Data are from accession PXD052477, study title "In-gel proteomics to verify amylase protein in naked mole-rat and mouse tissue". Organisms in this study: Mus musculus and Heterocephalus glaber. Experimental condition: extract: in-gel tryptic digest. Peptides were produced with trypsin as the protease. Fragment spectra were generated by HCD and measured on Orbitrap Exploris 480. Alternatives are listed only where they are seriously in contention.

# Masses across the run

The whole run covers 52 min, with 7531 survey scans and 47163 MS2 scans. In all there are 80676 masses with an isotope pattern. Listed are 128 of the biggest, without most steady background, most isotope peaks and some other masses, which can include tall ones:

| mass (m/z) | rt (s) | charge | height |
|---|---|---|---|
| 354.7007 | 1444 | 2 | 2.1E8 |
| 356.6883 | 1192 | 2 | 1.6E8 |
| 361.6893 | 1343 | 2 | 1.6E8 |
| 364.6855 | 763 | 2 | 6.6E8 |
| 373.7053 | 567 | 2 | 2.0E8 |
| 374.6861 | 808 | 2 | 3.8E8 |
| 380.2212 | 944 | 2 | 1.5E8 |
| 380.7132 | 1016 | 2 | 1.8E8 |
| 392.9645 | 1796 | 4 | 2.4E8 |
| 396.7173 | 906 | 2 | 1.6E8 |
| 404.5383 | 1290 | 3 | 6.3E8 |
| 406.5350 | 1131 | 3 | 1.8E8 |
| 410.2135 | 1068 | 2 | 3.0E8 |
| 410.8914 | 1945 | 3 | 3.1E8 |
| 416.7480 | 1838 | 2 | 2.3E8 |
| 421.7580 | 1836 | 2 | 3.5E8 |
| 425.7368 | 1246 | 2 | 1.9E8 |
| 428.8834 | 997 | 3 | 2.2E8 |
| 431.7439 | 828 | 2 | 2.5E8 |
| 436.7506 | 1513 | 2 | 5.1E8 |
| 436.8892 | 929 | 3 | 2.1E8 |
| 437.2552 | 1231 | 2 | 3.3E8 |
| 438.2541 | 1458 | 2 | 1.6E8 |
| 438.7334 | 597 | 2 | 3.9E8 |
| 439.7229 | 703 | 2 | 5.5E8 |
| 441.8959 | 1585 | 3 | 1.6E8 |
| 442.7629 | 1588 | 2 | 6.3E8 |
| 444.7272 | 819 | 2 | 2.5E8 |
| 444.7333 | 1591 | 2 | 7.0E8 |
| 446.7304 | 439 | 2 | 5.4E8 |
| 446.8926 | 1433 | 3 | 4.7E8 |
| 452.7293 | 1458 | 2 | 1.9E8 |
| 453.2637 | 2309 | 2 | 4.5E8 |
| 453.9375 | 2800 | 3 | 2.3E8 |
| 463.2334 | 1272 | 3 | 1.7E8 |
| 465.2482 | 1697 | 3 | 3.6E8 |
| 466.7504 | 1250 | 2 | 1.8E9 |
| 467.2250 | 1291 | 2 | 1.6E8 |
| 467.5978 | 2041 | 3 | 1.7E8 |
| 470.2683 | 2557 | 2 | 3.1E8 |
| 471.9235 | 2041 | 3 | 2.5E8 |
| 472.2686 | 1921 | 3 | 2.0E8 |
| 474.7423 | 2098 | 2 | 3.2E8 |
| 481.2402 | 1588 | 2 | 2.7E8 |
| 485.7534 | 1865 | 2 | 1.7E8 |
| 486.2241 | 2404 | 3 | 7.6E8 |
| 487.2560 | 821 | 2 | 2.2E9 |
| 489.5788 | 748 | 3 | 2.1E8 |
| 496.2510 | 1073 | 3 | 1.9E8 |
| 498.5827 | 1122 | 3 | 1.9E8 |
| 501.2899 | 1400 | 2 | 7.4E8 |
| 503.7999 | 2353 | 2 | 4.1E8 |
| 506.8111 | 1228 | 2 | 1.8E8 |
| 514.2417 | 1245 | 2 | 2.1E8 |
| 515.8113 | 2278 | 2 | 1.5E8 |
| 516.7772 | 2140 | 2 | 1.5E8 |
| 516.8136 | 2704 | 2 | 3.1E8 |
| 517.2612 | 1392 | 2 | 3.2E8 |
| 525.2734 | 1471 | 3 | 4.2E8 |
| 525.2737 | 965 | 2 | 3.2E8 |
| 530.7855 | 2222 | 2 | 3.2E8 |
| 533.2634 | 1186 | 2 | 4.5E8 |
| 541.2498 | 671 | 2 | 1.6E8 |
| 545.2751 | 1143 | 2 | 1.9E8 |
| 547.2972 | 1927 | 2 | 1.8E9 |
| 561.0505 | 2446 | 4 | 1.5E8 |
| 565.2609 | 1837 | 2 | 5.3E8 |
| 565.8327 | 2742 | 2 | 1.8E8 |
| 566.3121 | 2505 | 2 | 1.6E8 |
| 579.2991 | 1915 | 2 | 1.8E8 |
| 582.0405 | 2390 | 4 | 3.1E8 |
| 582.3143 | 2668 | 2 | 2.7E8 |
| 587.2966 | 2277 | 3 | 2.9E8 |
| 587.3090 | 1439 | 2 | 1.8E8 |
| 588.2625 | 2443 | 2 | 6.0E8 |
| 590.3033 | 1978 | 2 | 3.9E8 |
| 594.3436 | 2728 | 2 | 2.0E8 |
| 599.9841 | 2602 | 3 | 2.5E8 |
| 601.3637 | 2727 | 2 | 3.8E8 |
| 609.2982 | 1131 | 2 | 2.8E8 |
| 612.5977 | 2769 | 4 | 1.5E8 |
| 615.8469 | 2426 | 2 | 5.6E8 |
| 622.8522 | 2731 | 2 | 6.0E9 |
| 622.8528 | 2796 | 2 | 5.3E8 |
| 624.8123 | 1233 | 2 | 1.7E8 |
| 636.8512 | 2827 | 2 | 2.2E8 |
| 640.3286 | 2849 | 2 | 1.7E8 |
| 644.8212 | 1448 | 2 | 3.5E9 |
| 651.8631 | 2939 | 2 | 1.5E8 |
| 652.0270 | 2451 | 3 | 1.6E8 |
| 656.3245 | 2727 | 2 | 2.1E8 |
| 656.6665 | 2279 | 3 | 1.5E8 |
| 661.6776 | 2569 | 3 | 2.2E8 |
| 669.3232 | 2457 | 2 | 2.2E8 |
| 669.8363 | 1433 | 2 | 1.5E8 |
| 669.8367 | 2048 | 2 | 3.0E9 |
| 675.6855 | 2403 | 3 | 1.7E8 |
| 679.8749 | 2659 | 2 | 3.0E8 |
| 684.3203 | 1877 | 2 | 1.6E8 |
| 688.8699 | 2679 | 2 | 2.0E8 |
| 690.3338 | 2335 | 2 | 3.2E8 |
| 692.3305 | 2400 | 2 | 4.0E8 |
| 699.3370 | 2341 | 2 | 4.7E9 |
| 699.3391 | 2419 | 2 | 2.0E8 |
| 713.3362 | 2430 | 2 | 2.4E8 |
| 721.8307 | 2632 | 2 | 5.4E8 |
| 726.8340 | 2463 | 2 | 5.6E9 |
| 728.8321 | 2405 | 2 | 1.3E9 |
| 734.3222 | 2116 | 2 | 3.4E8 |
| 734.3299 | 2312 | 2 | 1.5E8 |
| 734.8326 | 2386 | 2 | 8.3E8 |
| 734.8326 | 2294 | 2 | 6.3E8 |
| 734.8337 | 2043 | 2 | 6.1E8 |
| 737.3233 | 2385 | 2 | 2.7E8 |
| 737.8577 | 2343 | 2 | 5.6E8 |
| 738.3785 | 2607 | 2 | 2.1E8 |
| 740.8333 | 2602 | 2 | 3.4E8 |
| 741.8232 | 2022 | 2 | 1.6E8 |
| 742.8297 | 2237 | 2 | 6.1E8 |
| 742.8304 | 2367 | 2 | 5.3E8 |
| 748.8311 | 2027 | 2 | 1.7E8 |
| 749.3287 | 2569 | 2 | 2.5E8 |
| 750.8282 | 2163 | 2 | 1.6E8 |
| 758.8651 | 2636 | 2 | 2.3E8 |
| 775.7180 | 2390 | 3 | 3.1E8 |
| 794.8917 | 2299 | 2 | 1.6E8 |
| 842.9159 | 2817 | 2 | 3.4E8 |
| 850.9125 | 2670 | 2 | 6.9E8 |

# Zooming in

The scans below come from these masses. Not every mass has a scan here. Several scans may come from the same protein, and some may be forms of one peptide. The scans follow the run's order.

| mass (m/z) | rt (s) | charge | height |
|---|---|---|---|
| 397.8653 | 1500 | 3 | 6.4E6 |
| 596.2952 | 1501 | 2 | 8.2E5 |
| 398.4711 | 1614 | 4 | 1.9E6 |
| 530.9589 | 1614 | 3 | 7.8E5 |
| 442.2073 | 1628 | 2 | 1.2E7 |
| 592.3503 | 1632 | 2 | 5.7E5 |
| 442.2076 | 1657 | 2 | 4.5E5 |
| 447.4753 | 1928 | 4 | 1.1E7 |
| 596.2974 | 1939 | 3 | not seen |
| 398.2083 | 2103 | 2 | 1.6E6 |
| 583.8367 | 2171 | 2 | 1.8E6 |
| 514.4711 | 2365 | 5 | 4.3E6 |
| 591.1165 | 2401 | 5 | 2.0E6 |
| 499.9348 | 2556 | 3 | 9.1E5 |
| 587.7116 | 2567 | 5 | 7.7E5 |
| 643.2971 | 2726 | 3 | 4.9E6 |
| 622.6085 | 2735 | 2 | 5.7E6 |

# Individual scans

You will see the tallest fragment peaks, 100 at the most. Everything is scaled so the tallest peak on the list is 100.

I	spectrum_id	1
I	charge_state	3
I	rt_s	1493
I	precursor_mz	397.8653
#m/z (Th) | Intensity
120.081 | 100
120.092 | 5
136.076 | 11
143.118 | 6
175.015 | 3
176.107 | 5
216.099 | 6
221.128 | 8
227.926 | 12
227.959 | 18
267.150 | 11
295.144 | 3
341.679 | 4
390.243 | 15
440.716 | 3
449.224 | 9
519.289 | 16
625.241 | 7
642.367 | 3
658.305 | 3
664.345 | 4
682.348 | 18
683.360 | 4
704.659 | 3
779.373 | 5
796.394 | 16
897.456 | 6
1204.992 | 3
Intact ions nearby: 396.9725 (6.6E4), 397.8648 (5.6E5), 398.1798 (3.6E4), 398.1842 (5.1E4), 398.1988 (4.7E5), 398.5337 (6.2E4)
Sequence: FFTNYESRK
Chance of being right: 99%
Peak labels: Imm-F (120.081), y5 (682.348), y6 (796.394), y4 (519.289), y3 (390.243), a2 (267.150), Imm-Y (136.076), y7^2+ (449.224), TN internal (216.099), y6-NH3 (779.373), y5^2+ (341.679), y5-H2O (664.345), y7-NH3^2+ (440.716), b2 (295.144)

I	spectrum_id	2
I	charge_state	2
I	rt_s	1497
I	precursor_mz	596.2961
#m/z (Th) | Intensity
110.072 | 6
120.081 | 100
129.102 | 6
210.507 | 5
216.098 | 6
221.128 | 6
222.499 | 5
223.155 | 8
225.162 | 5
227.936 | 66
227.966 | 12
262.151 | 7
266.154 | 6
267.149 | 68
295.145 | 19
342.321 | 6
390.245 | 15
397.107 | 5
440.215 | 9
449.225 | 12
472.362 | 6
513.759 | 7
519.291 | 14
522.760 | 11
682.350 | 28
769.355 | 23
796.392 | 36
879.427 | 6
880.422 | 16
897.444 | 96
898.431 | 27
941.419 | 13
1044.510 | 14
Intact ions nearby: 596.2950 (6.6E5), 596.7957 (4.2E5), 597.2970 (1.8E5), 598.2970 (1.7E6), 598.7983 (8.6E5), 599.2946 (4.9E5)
Same neutral mass as scan 1, in a different charge state and at about the same time. The peaks in common include that scan's b2, y3, y4, y5, y6 and y7^2+.
Sequence: FFTNYESRK
Chance of being right: 99%
Peak labels: Imm-F (120.081), y7 (897.444), a2 (267.149), y6 (796.392), y5 (682.350), b2 (295.145), y7-NH3 (880.422), y3 (390.245), y4 (519.291), y8 (1044.510), y7^2+ (449.225), y8^2+ (522.760), y7-H2O^2+ (440.215), y8-H2O^2+ (513.759), y7-H2O (879.427), TN internal (216.098), y1-H2O (129.102)

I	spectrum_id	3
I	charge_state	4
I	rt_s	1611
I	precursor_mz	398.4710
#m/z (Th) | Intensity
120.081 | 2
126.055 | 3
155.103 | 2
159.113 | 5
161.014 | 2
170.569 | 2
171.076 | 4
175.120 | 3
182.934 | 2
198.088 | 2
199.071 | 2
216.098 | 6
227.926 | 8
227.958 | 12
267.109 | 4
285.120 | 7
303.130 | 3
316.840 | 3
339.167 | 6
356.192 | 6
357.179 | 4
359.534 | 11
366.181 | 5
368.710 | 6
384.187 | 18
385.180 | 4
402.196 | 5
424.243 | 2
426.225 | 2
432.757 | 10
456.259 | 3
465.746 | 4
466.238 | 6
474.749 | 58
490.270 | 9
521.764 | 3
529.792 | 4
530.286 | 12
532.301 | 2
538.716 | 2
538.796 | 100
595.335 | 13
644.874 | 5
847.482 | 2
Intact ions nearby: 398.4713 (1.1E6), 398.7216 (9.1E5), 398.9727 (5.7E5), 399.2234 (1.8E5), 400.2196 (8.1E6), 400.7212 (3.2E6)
Sequence: QSSVIPDREYLRK
Chance of being right: 99%
Peak labels: y8^2+ (538.796), b4-H2O (384.187), y9^2+ (595.335), y8-NH3^2+ (530.286), y8^3+ (359.534), y6^2+ (432.757), y7^2+ (490.270), b3-H2O (285.120), b2 (216.098), y10^2+ (644.874), b4 (402.196), y8-H2O^2+ (529.792), b3 (303.130), b2-H2O (198.088), b2-NH3 (199.071), y6-NH3 (847.482), y6-NH3^2+ (424.243)

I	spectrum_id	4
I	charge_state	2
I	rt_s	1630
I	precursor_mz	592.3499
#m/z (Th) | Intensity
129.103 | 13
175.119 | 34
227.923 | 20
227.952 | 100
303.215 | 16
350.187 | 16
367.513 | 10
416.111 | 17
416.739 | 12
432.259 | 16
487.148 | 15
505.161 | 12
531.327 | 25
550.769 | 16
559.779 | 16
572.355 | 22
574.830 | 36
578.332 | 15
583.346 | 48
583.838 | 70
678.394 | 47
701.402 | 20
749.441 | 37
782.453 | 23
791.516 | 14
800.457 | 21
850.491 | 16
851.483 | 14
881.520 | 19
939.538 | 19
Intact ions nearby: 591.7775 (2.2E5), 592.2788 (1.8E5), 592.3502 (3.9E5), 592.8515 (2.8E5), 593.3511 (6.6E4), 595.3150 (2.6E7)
Sequence: QVRVEGLVQR
Chance of being right: 99%
Peak labels: p-NH3^2+ (583.838), p-H2O^2+ (583.346), y1 (175.119), b7 (782.453), y5 (572.355), y7 (800.457), y6 (701.402), y8-NH3 (939.538), b8 (881.520), b8-H2O^2+ (432.259)

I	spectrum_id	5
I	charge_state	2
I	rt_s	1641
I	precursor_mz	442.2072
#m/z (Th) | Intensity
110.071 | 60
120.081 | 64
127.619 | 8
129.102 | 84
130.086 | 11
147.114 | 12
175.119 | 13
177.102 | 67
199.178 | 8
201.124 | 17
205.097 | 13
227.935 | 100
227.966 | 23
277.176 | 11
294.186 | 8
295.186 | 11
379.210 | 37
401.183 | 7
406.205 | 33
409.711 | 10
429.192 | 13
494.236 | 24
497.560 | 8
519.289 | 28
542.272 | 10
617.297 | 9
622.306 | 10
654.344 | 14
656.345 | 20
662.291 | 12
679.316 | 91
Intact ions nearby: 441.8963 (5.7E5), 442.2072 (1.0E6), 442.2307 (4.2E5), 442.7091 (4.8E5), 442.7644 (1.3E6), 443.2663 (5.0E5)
Sequence: GFGQDGFR
Chance of being right: 98%
Peak labels: y6 (679.316), a2 (177.102), Imm-F (120.081), y3 (379.210), y4 (494.236), b2 (205.097), y1 (175.119), y6-NH3 (662.291)

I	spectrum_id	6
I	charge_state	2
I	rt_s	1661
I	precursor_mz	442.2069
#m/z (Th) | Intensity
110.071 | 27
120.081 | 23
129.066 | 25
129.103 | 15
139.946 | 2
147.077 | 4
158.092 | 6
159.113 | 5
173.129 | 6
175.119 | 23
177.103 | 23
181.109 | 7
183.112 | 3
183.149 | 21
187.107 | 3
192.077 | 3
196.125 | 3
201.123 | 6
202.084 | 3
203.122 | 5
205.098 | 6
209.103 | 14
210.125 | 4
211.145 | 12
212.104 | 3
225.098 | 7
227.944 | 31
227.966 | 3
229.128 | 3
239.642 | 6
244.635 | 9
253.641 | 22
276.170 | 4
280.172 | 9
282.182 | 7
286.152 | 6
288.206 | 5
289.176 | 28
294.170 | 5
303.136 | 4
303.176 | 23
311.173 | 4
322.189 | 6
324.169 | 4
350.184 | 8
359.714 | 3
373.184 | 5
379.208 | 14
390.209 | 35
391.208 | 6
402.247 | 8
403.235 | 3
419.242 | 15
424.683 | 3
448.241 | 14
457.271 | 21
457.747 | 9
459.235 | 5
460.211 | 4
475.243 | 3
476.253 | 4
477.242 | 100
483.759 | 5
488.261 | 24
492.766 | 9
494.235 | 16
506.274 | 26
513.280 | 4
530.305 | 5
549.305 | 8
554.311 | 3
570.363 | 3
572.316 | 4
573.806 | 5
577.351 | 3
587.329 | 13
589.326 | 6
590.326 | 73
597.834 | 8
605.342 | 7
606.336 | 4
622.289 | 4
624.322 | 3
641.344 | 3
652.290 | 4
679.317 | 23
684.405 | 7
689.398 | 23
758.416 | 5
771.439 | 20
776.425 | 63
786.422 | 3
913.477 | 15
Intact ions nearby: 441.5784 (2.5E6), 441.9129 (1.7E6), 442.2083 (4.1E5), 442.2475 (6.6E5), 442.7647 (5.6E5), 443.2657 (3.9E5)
The same precursor as scan 5 and at about the same time. Shared peaks include that scan's b2, y1, y3, y4 and y6.
Sequence: GFGQDGFR
Chance of being right: 90%
Peak labels: Imm-F (120.081), y6 (679.317), a2 (177.103), y1 (175.119), y4 (494.235), y3 (379.208), y2 (322.189), b2 (205.098), y1-NH3 (158.092), y5-NH3^2+ (303.136), y5 (622.289)
Probably mixed in: GAPLAHSVLSSGAR/3 at m/z 441.58, with b2 (129.066), y3 (303.176), y4 (390.209), y5 (477.242), y6 (590.326), y7 (689.398), y8 (776.425)

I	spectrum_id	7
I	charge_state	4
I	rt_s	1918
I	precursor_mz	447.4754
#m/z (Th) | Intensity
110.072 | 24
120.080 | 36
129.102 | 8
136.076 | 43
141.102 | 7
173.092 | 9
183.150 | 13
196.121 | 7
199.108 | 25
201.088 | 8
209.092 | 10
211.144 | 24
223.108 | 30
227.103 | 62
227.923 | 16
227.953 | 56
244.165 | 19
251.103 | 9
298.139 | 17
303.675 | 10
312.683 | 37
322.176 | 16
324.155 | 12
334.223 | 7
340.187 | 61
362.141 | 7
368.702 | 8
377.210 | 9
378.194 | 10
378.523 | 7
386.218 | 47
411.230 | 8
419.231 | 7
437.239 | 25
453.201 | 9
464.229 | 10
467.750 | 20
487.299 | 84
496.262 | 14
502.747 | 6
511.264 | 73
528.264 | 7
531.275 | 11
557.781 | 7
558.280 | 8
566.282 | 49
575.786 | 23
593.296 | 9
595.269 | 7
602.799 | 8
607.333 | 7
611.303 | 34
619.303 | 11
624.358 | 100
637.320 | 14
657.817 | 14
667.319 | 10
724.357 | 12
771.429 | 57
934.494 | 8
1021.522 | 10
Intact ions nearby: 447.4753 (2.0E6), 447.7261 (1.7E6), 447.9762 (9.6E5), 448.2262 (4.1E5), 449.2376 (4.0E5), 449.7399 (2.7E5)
Sequence: LPEPEAESYFHSRPK
Chance of being right: 98%
Peak labels: y5 (624.358), y4 (487.299), y8^2+ (511.264), PE internal (227.103), b3 (340.187), y6 (771.429), b5 (566.282), y6^2+ (386.218), Imm-Y (136.076), y5^2+ (312.683), Imm-F (120.080), y10^2+ (611.303), SY-CO internal (223.108), b4 (437.239), PE-CO internal (199.108), Imm-H (110.072), b2 (211.144), y9^2+ (575.786), y7^2+ (467.750), y2 (244.165), PEA internal (298.139), b3-H2O (322.176), b6 (637.320), a2 (183.150), y12^2+ (724.357), PEP internal (324.155), b6-H2O (619.303), y5-H2O^2+ (303.675), y11-NH3^2+ (667.319), y8 (1021.522), PE-H2O internal (209.092), PEPE internal (453.201), SY internal (251.103), EA-CO internal (173.092), y6-H2O^2+ (377.210), y7 (934.494), y1-H2O (129.102), EA internal (201.088), b4-H2O (419.231), y5-NH3 (607.333), y8-NH3^2+ (502.747)

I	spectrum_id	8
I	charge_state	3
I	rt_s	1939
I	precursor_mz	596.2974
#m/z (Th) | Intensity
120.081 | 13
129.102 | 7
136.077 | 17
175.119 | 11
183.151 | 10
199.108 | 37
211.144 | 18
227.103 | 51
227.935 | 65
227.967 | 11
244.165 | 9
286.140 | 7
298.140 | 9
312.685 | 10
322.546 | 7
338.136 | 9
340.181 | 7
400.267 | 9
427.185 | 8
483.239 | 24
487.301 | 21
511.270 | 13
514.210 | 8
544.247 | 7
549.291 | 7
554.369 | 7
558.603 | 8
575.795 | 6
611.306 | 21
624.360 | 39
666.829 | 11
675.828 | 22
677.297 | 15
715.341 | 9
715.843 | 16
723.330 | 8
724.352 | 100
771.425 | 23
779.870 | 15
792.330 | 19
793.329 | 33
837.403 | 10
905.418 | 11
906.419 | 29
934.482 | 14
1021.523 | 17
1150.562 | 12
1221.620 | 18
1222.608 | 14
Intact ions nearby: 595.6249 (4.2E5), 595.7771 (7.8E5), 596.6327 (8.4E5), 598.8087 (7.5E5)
The same neutral mass as scan 7, at another charge and at about the same time. Shared peaks include that scan's y5^2+, y6, y7, y8, y8^2+, y9^2+, y10^2+ and y12^2+.
Sequence: LPEPEAESYFHSRPK
Chance of being right: 99%
Peak labels: y12^2+ (724.352), PE internal (227.103), y5 (624.360), PE-CO internal (199.108), y12^3+ (483.239), y6 (771.425), y11^2+ (675.828), y4 (487.301), y10^2+ (611.306), y10 (1221.620), b2 (211.144), Imm-Y (136.077), y8 (1021.523), y12-NH3^2+ (715.843), y13-H2O^2+ (779.870), y7 (934.482), y8^2+ (511.270), Imm-F (120.081), y9 (1150.562), y11-H2O^2+ (666.829), a2 (183.151), y14^2+ (837.403), y5^2+ (312.685), y3 (400.267), y2 (244.165), PEA internal (298.140), y12-H2O^2+ (715.341), EPEA internal (427.185), y14^3+ (558.603), y1-H2O (129.102), b3 (340.181), y9^2+ (575.795)

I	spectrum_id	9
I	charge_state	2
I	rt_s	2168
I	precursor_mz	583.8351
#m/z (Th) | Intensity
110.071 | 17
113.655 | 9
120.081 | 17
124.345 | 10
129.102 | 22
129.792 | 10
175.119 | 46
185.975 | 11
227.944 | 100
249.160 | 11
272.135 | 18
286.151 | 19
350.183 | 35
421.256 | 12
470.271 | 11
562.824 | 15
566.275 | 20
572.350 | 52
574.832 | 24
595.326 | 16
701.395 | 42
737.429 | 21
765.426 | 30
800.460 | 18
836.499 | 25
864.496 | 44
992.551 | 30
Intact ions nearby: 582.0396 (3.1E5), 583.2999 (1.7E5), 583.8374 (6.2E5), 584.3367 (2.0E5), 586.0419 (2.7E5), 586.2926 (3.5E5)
Relative to scan 4, this peptide measures about 17.03 Da lighter. Shared peaks include that scan's y1, y5, y6 and y7. Moved by the same mass: that scan's b7 to 765.426, b8 to 864.496.
Sequence: (pyro)-QVRVEGLVQR
Chance of being right: 99%
Peak labels: y5 (572.350), y1 (175.119), b8 (864.496), y6 (701.395), b3-NH3 (350.183), b7 (765.426), b9 (992.551), a8 (836.499), p-H2O^2+ (574.832), a7 (737.429), y2-NH3 (286.151), y7 (800.460), b5 (595.326), y8-NH3^2+ (470.271)

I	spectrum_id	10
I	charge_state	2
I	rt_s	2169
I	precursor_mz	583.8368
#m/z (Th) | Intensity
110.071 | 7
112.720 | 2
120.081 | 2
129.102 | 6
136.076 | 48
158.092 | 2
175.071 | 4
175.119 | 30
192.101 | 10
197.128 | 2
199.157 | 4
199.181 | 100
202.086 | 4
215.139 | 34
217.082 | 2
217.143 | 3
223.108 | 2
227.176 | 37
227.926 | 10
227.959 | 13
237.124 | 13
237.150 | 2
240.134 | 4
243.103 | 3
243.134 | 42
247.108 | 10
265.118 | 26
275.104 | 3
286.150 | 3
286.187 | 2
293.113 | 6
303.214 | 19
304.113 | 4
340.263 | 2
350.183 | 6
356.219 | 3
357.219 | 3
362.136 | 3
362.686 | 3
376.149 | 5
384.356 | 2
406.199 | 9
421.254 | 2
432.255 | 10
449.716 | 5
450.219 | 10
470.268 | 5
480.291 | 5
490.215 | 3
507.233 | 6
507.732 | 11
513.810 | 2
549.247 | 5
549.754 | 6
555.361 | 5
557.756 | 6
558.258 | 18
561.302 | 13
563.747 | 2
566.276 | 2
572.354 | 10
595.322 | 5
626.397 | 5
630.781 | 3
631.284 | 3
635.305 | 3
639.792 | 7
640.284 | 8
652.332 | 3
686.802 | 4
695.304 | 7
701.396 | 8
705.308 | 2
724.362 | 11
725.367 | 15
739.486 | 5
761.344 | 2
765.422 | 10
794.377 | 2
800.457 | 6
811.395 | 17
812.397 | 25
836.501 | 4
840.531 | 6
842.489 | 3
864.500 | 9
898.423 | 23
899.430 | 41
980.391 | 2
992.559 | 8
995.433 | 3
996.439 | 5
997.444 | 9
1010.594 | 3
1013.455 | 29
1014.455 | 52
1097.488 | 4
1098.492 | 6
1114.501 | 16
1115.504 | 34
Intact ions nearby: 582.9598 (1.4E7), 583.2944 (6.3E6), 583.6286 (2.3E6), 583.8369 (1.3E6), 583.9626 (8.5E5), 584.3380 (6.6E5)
Same precursor as scan 9 and at about the same time. Shared peaks include scan 9's b5, b7, b8, b9, y1, y5, y6 and y7.
Sequence: (pyro)-QVRVEGLVQR
Chance of being right: 90%
Peak labels: y1 (175.119), b7 (765.422), y5 (572.354), b8 (864.500), b9 (992.559), y6 (701.396), b3-NH3 (350.183), y7 (800.457), y8-NH3^2+ (470.268), b5 (595.322), a8 (836.501), y2-NH3 (286.150), b6-NH3 (635.305), b6 (652.332), y1-NH3 (158.092)
Probably mixed in: LLLEYTDSSYEEKR/3 at m/z 582.63, with b2 (227.176), y2 (303.214), b3 (340.263), y3 (432.255), y4 (561.302), y5 (724.362), y6 (811.395), y7 (898.423), y8 (1013.455), y9 (1114.501)

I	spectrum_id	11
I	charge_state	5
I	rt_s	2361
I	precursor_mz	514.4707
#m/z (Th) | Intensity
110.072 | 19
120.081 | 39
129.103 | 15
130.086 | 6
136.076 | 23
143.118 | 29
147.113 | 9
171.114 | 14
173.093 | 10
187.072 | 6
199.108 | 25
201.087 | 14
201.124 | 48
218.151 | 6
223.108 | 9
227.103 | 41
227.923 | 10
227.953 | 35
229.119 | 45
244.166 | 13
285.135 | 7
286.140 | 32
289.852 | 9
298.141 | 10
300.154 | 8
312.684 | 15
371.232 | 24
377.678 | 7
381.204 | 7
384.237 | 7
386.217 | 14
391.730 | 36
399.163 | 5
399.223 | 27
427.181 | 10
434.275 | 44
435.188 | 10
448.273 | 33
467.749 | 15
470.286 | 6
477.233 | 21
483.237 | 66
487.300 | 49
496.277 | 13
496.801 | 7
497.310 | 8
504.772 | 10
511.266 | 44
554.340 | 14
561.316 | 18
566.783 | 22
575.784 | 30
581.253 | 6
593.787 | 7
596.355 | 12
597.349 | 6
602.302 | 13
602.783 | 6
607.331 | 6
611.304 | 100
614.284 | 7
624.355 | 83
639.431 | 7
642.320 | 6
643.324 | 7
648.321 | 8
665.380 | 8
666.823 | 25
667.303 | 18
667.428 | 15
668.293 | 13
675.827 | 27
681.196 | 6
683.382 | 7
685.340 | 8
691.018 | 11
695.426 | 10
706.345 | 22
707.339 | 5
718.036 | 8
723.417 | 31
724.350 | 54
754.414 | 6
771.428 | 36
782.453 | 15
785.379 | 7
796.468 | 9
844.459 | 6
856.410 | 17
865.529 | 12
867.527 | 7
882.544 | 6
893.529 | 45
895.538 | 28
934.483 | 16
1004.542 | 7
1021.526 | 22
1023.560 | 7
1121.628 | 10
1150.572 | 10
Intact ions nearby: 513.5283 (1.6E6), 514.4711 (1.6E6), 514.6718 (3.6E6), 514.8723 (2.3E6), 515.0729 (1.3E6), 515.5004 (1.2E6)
Relative to scan 7, the neutral mass is about 781.44 Da heavier. Shared peaks include scan 7's y6^2+, y7, y7^2+, y8, y8^2+, y9^2+, y10^2+ and y12^2+. Shifted by that mass: scan 7's b3 to 1121.628 (b10 here).
Sequence: VEGLVQRLPEPEAESYFHSRPK
Chance of being right: 99%
Peak labels: y10^2+ (611.304), y5 (624.355), y12^3+ (483.237), y12^2+ (724.350), y4 (487.300), a2 (201.124), b2 (229.119), y8^2+ (511.266), PE internal (227.103), Imm-F (120.081), b7^2+ (391.730), y6 (771.428), b8^2+ (448.273), b3 (286.140), y9^2+ (575.784), GL-CO internal (143.118), b8 (895.538), b4 (399.223), y11^2+ (675.827), y11-H2O^2+ (666.823), PE-CO internal (199.108), a4 (371.232), Imm-Y (136.076), y9-H2O^2+ (566.783), y8 (1021.526), Imm-H (110.072), b10^2+ (561.316), y7 (934.483), y7^2+ (467.749), y5^2+ (312.684), b7 (782.453), y1-H2O (129.103), EA internal (201.087), y6^2+ (386.217), GL internal (171.114), y10-H2O^2+ (602.302), y2 (244.166), y17^3+ (691.018), y9 (1150.572), EA-CO internal (173.093), b10 (1121.628), EPEA internal (427.181), PEA internal (298.141), y1 (147.113), EGL internal (300.154), FH internal (285.135), b9^2+ (496.801), VQR internal (384.237), y5-NH3 (607.331), EG internal (187.072), y1-NH3 (130.086)

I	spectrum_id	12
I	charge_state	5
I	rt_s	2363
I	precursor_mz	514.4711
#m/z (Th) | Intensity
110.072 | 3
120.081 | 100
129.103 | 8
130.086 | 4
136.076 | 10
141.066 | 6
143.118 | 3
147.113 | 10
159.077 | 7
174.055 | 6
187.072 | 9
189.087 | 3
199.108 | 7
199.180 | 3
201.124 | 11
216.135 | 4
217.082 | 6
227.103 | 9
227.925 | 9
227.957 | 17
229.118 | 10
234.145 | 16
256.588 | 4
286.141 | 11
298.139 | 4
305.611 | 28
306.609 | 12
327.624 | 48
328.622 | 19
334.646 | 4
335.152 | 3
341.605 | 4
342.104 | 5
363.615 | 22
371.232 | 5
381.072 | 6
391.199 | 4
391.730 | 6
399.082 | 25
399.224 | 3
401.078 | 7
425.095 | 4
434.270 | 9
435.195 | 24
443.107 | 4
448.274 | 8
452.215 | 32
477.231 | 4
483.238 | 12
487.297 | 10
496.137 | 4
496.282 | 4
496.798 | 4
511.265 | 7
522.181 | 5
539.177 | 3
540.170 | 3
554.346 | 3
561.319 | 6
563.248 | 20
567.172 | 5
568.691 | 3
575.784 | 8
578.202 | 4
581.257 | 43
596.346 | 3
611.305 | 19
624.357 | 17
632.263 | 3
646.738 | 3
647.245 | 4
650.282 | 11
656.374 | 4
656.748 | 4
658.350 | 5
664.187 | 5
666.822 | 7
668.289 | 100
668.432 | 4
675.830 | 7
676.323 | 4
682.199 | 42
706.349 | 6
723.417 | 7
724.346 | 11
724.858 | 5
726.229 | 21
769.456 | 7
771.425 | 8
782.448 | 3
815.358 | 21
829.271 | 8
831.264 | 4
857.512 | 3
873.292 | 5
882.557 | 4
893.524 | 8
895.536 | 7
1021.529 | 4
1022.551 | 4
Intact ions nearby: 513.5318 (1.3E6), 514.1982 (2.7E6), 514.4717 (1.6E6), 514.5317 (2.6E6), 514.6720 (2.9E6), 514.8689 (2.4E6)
The same precursor as scan 11 and at about the same time. The peaks in common include scan 11's y6, y8, y8^2+, y9^2+, y10^2+, y11^2+, y12^2+ and y12^3+.
Sequence: VEGLVQRLPEPEAESYFHSRPK
Chance of being right: 99%
Peak labels: Imm-F (120.081), y10^2+ (611.305), y5 (624.357), y12^3+ (483.238), y12^2+ (724.346), a2 (201.124), b3 (286.141), y4 (487.297), Imm-Y (136.076), y1 (147.113), b2 (229.118), y1-H2O (129.103), y9^2+ (575.784), b8^2+ (448.274), y6 (771.425), y11-H2O^2+ (666.822), y8^2+ (511.265), y11^2+ (675.830), b8 (895.536), b7^2+ (391.730), b10^2+ (561.319), y8 (1021.529), y1-NH3 (130.086), PEA internal (298.139), b9^2+ (496.798), b7 (782.448), b4 (399.224), Imm-H (110.072)

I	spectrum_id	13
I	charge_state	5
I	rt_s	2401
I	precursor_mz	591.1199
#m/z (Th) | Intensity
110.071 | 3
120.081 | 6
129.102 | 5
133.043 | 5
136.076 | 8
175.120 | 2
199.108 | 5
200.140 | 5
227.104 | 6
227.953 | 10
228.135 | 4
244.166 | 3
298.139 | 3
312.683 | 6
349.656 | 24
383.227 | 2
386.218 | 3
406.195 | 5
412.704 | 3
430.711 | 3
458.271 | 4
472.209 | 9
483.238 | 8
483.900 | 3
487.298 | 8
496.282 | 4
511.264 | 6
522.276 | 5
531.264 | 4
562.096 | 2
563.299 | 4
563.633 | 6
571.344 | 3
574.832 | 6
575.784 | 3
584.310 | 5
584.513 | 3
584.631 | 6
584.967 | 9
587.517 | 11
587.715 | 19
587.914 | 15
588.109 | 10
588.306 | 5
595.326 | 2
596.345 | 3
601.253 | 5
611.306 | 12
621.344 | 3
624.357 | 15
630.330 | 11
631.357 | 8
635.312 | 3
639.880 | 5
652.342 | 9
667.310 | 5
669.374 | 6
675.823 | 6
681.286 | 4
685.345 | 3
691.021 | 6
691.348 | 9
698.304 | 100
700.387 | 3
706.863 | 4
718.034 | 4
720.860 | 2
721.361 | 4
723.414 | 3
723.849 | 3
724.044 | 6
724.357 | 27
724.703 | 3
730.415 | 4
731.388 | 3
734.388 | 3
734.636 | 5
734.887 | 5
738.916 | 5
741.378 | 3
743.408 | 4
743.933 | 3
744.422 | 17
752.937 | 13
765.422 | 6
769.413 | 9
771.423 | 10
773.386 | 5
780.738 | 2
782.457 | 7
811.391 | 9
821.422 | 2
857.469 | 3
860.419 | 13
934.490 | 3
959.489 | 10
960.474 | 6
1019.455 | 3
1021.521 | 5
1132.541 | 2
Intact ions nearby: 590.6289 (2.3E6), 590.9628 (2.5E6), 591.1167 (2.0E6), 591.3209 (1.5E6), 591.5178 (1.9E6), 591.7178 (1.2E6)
Relative to scan 12, the neutral mass is about 383.24 Da heavier. The peaks in common include scan 12's y6, y8, y8^2+, y9^2+, y10^2+, y11^2+, y12^2+ and y12^3+. Shifted by that mass, divided by the ion's charge: that scan's b3 to 669.374 (b6 here), b4 to 782.457 (b7 here), b10^2+ to 752.937 (b13^2+ here).
Sequence: QVRVEGLVQRLPEPEAESYFHSRPK
Chance of being right: 90%
Peak labels: y12^2+ (724.357), p-NH3^5+ (587.715), b13-NH3^2+ (744.422), y5 (624.357), p-NH3^5+ isotope (587.914), b13^2+ (752.937), y10^2+ (611.306), p-H2O^5+ (587.517), y6 (771.423), b6-NH3 (652.342), y4 (487.298), y12^3+ (483.238), Imm-Y (136.076), b7 (782.457), y18^3+ (724.044), y17^3+ (691.021), y8^2+ (511.264), b7-NH3 (765.422), y5^2+ (312.683), b6 (669.374), Imm-F (120.081), y11^2+ (675.823), b10-NH3^2+ (574.832), y8 (1021.521), b11^2+ (639.880), y11-NH3^2+ (667.310), y1-H2O (129.102), a2 (200.140), b9-H2O^2+ (496.282), b2 (228.135), y7 (934.490), Imm-H (110.071), b13-H2O^2+ (743.933), y9^2+ (575.784), y6^2+ (386.218), b15-NH3^2+ (857.469), PEA internal (298.139), y2 (244.166), b5-NH3 (595.326), y9-H2O (1132.541), y20^3+ (780.738)

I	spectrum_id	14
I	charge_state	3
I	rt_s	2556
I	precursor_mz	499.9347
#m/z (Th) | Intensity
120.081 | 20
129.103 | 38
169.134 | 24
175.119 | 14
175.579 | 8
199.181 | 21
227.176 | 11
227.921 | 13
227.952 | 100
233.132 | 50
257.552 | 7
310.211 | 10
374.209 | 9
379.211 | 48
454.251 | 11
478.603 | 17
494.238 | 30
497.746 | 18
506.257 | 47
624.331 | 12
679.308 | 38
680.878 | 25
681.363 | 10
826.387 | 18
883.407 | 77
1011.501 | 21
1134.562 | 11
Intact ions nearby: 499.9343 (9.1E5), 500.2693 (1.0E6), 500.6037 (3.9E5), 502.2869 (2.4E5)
Compared with scan 5, this peptide measures about 614.38 Da heavier. The peaks in common include scan 5's y1, y3, y4 and y6.
Sequence: M(ox)LLLKGFGQDGFR
Chance of being right: 99%
Peak labels: y8 (883.407), a2 (233.132), y3 (379.211), y9^2+ (506.257), y6 (679.308), y4 (494.238), y9 (1011.501), LL-CO internal (199.181), Imm-F (120.081), y7 (826.387), y9-NH3^2+ (497.746), p-CH4SO^3+ (478.603), y1 (175.119), LL internal (227.176), b3-CH4SO (310.211), b3 (374.209)

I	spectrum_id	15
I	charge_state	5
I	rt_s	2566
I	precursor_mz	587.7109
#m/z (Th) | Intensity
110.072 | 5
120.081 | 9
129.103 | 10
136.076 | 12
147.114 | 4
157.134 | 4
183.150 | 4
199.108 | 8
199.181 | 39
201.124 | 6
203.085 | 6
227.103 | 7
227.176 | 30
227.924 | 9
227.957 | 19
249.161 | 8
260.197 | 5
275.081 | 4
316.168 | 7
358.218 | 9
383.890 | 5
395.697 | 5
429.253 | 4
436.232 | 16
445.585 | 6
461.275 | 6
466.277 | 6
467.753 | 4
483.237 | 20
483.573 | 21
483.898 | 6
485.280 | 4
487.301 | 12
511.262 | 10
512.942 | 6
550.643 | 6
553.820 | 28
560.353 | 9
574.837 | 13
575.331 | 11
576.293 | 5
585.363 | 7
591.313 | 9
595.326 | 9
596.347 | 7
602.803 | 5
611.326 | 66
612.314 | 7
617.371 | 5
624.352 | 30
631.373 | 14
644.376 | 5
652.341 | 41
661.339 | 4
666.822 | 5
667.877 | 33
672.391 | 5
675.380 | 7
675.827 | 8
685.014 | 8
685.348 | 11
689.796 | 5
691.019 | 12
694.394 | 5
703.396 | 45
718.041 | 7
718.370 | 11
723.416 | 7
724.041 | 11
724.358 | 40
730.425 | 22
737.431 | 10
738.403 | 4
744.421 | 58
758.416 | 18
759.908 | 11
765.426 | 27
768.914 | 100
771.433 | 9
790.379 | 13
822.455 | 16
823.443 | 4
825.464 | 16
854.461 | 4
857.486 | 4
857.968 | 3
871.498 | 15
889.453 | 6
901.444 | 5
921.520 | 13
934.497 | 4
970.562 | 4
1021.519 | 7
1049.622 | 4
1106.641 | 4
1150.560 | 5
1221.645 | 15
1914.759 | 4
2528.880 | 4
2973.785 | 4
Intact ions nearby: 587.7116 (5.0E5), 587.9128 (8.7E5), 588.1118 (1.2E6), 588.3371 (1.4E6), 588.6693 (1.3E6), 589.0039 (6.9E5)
Compared with scan 13, this peptide measures about 17.05 Da lighter. Recurring here: that scan's y7, y8, y8^2+, y11^2+, y12^2+, y12^3+, y17^3+ and y18^3+. Shifted by that mass, divided by the ion's charge: that scan's b6 to 652.341, b7 to 765.426, b13^2+ to 744.421.
Sequence: (pyro)-QVRVEGLVQRLPEPEAESYFHSRPK
Chance of being right: 99%
Peak labels: b13^2+ (744.421), b6 (652.341), y12^2+ (724.358), y5 (624.352), b7 (765.426), y12^3+ isotope (483.573), y12^3+ (483.237), b11^2+ (631.373), b10^2+ (574.837), Imm-Y (136.076), y17^3+ (691.019), y4 (487.301), y18^3+ (724.041), y1-H2O (129.103), y8^2+ (511.262), a7 (737.431), y6 (771.433), b5 (595.326), Imm-F (120.081), y11^2+ (675.827), y8 (1021.519), b4 (466.277), y9 (1150.560), y11-H2O^2+ (666.822), Imm-H (110.072), y7 (934.497), y1 (147.114), y7^2+ (467.753)

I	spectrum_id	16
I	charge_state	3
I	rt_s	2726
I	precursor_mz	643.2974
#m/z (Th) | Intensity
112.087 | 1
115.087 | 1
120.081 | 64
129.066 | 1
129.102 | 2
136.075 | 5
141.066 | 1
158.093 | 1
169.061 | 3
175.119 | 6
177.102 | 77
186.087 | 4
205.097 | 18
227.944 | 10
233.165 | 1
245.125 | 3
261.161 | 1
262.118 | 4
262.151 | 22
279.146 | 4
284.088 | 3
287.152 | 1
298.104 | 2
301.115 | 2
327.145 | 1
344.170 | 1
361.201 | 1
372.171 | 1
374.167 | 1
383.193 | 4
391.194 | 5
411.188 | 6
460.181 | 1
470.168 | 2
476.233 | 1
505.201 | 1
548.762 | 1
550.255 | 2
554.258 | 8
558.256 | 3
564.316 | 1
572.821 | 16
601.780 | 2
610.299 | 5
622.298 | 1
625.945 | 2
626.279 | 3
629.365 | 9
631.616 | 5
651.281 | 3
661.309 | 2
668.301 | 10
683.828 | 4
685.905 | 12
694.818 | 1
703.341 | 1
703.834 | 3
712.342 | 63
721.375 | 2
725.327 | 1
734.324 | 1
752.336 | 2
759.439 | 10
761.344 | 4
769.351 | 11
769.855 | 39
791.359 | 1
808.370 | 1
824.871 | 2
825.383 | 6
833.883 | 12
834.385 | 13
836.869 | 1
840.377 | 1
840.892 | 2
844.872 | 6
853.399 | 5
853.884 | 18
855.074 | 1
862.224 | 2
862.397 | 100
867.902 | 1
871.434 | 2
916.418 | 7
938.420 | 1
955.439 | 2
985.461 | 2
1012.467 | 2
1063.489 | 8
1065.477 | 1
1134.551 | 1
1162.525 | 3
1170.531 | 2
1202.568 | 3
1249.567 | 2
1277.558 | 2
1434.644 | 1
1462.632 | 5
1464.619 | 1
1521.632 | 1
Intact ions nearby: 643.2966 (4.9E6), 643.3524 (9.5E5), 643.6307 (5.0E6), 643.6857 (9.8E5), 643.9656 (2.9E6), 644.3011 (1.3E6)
Sequence: GFGQDGFRFFTNYESR
Chance of being right: 99%
Peak labels: y14^2+ (862.397), a2 (177.102), Imm-F (120.081), y11^2+ (712.342), y12^2+ (769.855), y2 (262.151), b2 (205.097), y14-NH3^2+ (853.884), y6 (769.351), y5 (668.301), y8 (1063.489), y4 (554.258), y7 (916.418), y1 (175.119), y3 (391.194), y14-H2O^2+ (853.399), Imm-Y (136.075), y9^2+ (610.299), y12-NH3^2+ (761.344), b3 (262.118), GQ internal (186.087), y10^2+ (683.828), y2-NH3 (245.125), y11-NH3^2+ (703.834), y9-NH3 (1202.568), GQD internal (301.115), y9-NH3^2+ (601.780), b14-H2O^2+ (824.871), b9 (1012.467), y1-NH3 (158.093), Imm-R-NH3 (112.087), y3-NH3 (374.167), y11-H2O^2+ (703.341), GFR internal (361.201), b4-H2O (372.171), b5 (505.201)

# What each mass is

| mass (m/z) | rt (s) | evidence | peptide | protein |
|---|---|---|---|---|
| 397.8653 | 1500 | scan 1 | FFTNYESRK | Pyridoxine-5'-phosphate oxidase (G5BY20) |
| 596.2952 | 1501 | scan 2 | FFTNYESRK | Pyridoxine-5'-phosphate oxidase (G5BY20) |
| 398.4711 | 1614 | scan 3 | QSSVIPDREYLRK | Pyridoxine-5'-phosphate oxidase (G5BY20) |
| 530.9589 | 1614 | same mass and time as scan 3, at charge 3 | QSSVIPDREYLRK | Pyridoxine-5'-phosphate oxidase (G5BY20) |
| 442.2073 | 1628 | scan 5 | GFGQDGFR | Pyridoxine-5'-phosphate oxidase (G5BY20) |
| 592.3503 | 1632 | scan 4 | QVRVEGLVQR | Pyridoxine-5'-phosphate oxidase (G5BY20) |
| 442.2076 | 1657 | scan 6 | GFGQDGFR | Pyridoxine-5'-phosphate oxidase (G5BY20) |
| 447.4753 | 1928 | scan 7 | LPEPEAESYFHSRPK | Pyridoxine-5'-phosphate oxidase (G5BY20) |
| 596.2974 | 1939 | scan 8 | LPEPEAESYFHSRPK | Pyridoxine-5'-phosphate oxidase (G5BY20) |
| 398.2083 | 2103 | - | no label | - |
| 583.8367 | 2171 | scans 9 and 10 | (pyro)-QVRVEGLVQR | Pyridoxine-5'-phosphate oxidase (G5BY20) |
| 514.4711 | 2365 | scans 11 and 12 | VEGLVQRLPEPEAESYFHSRPK | Pyridoxine-5'-phosphate oxidase (G5BY20) |
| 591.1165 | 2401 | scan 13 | QVRVEGLVQRLPEPEAESYFHSRPK | Pyridoxine-5'-phosphate oxidase (G5BY20) |
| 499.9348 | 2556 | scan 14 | M(ox)LLLKGFGQDGFR | Pyridoxine-5'-phosphate oxidase (G5BY20) |
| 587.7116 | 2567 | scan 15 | (pyro)-QVRVEGLVQRLPEPEAESYFHSRPK | Pyridoxine-5'-phosphate oxidase (G5BY20) |
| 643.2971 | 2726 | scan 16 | GFGQDGFRFFTNYESR | Pyridoxine-5'-phosphate oxidase (G5BY20) |
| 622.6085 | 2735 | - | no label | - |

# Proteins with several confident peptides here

- Scans 1, 2, 3, 4, 5, 6, 7, 8, 9, 10, 11, 12, 13, 14, 15 and 16: 9 peptides of Pyridoxine-5'-phosphate oxidase (GW7_00444, G5BY20, Heterocephalus glaber). These scans cover residues 166-187, 242-266 and 277-289 of its 364 residues.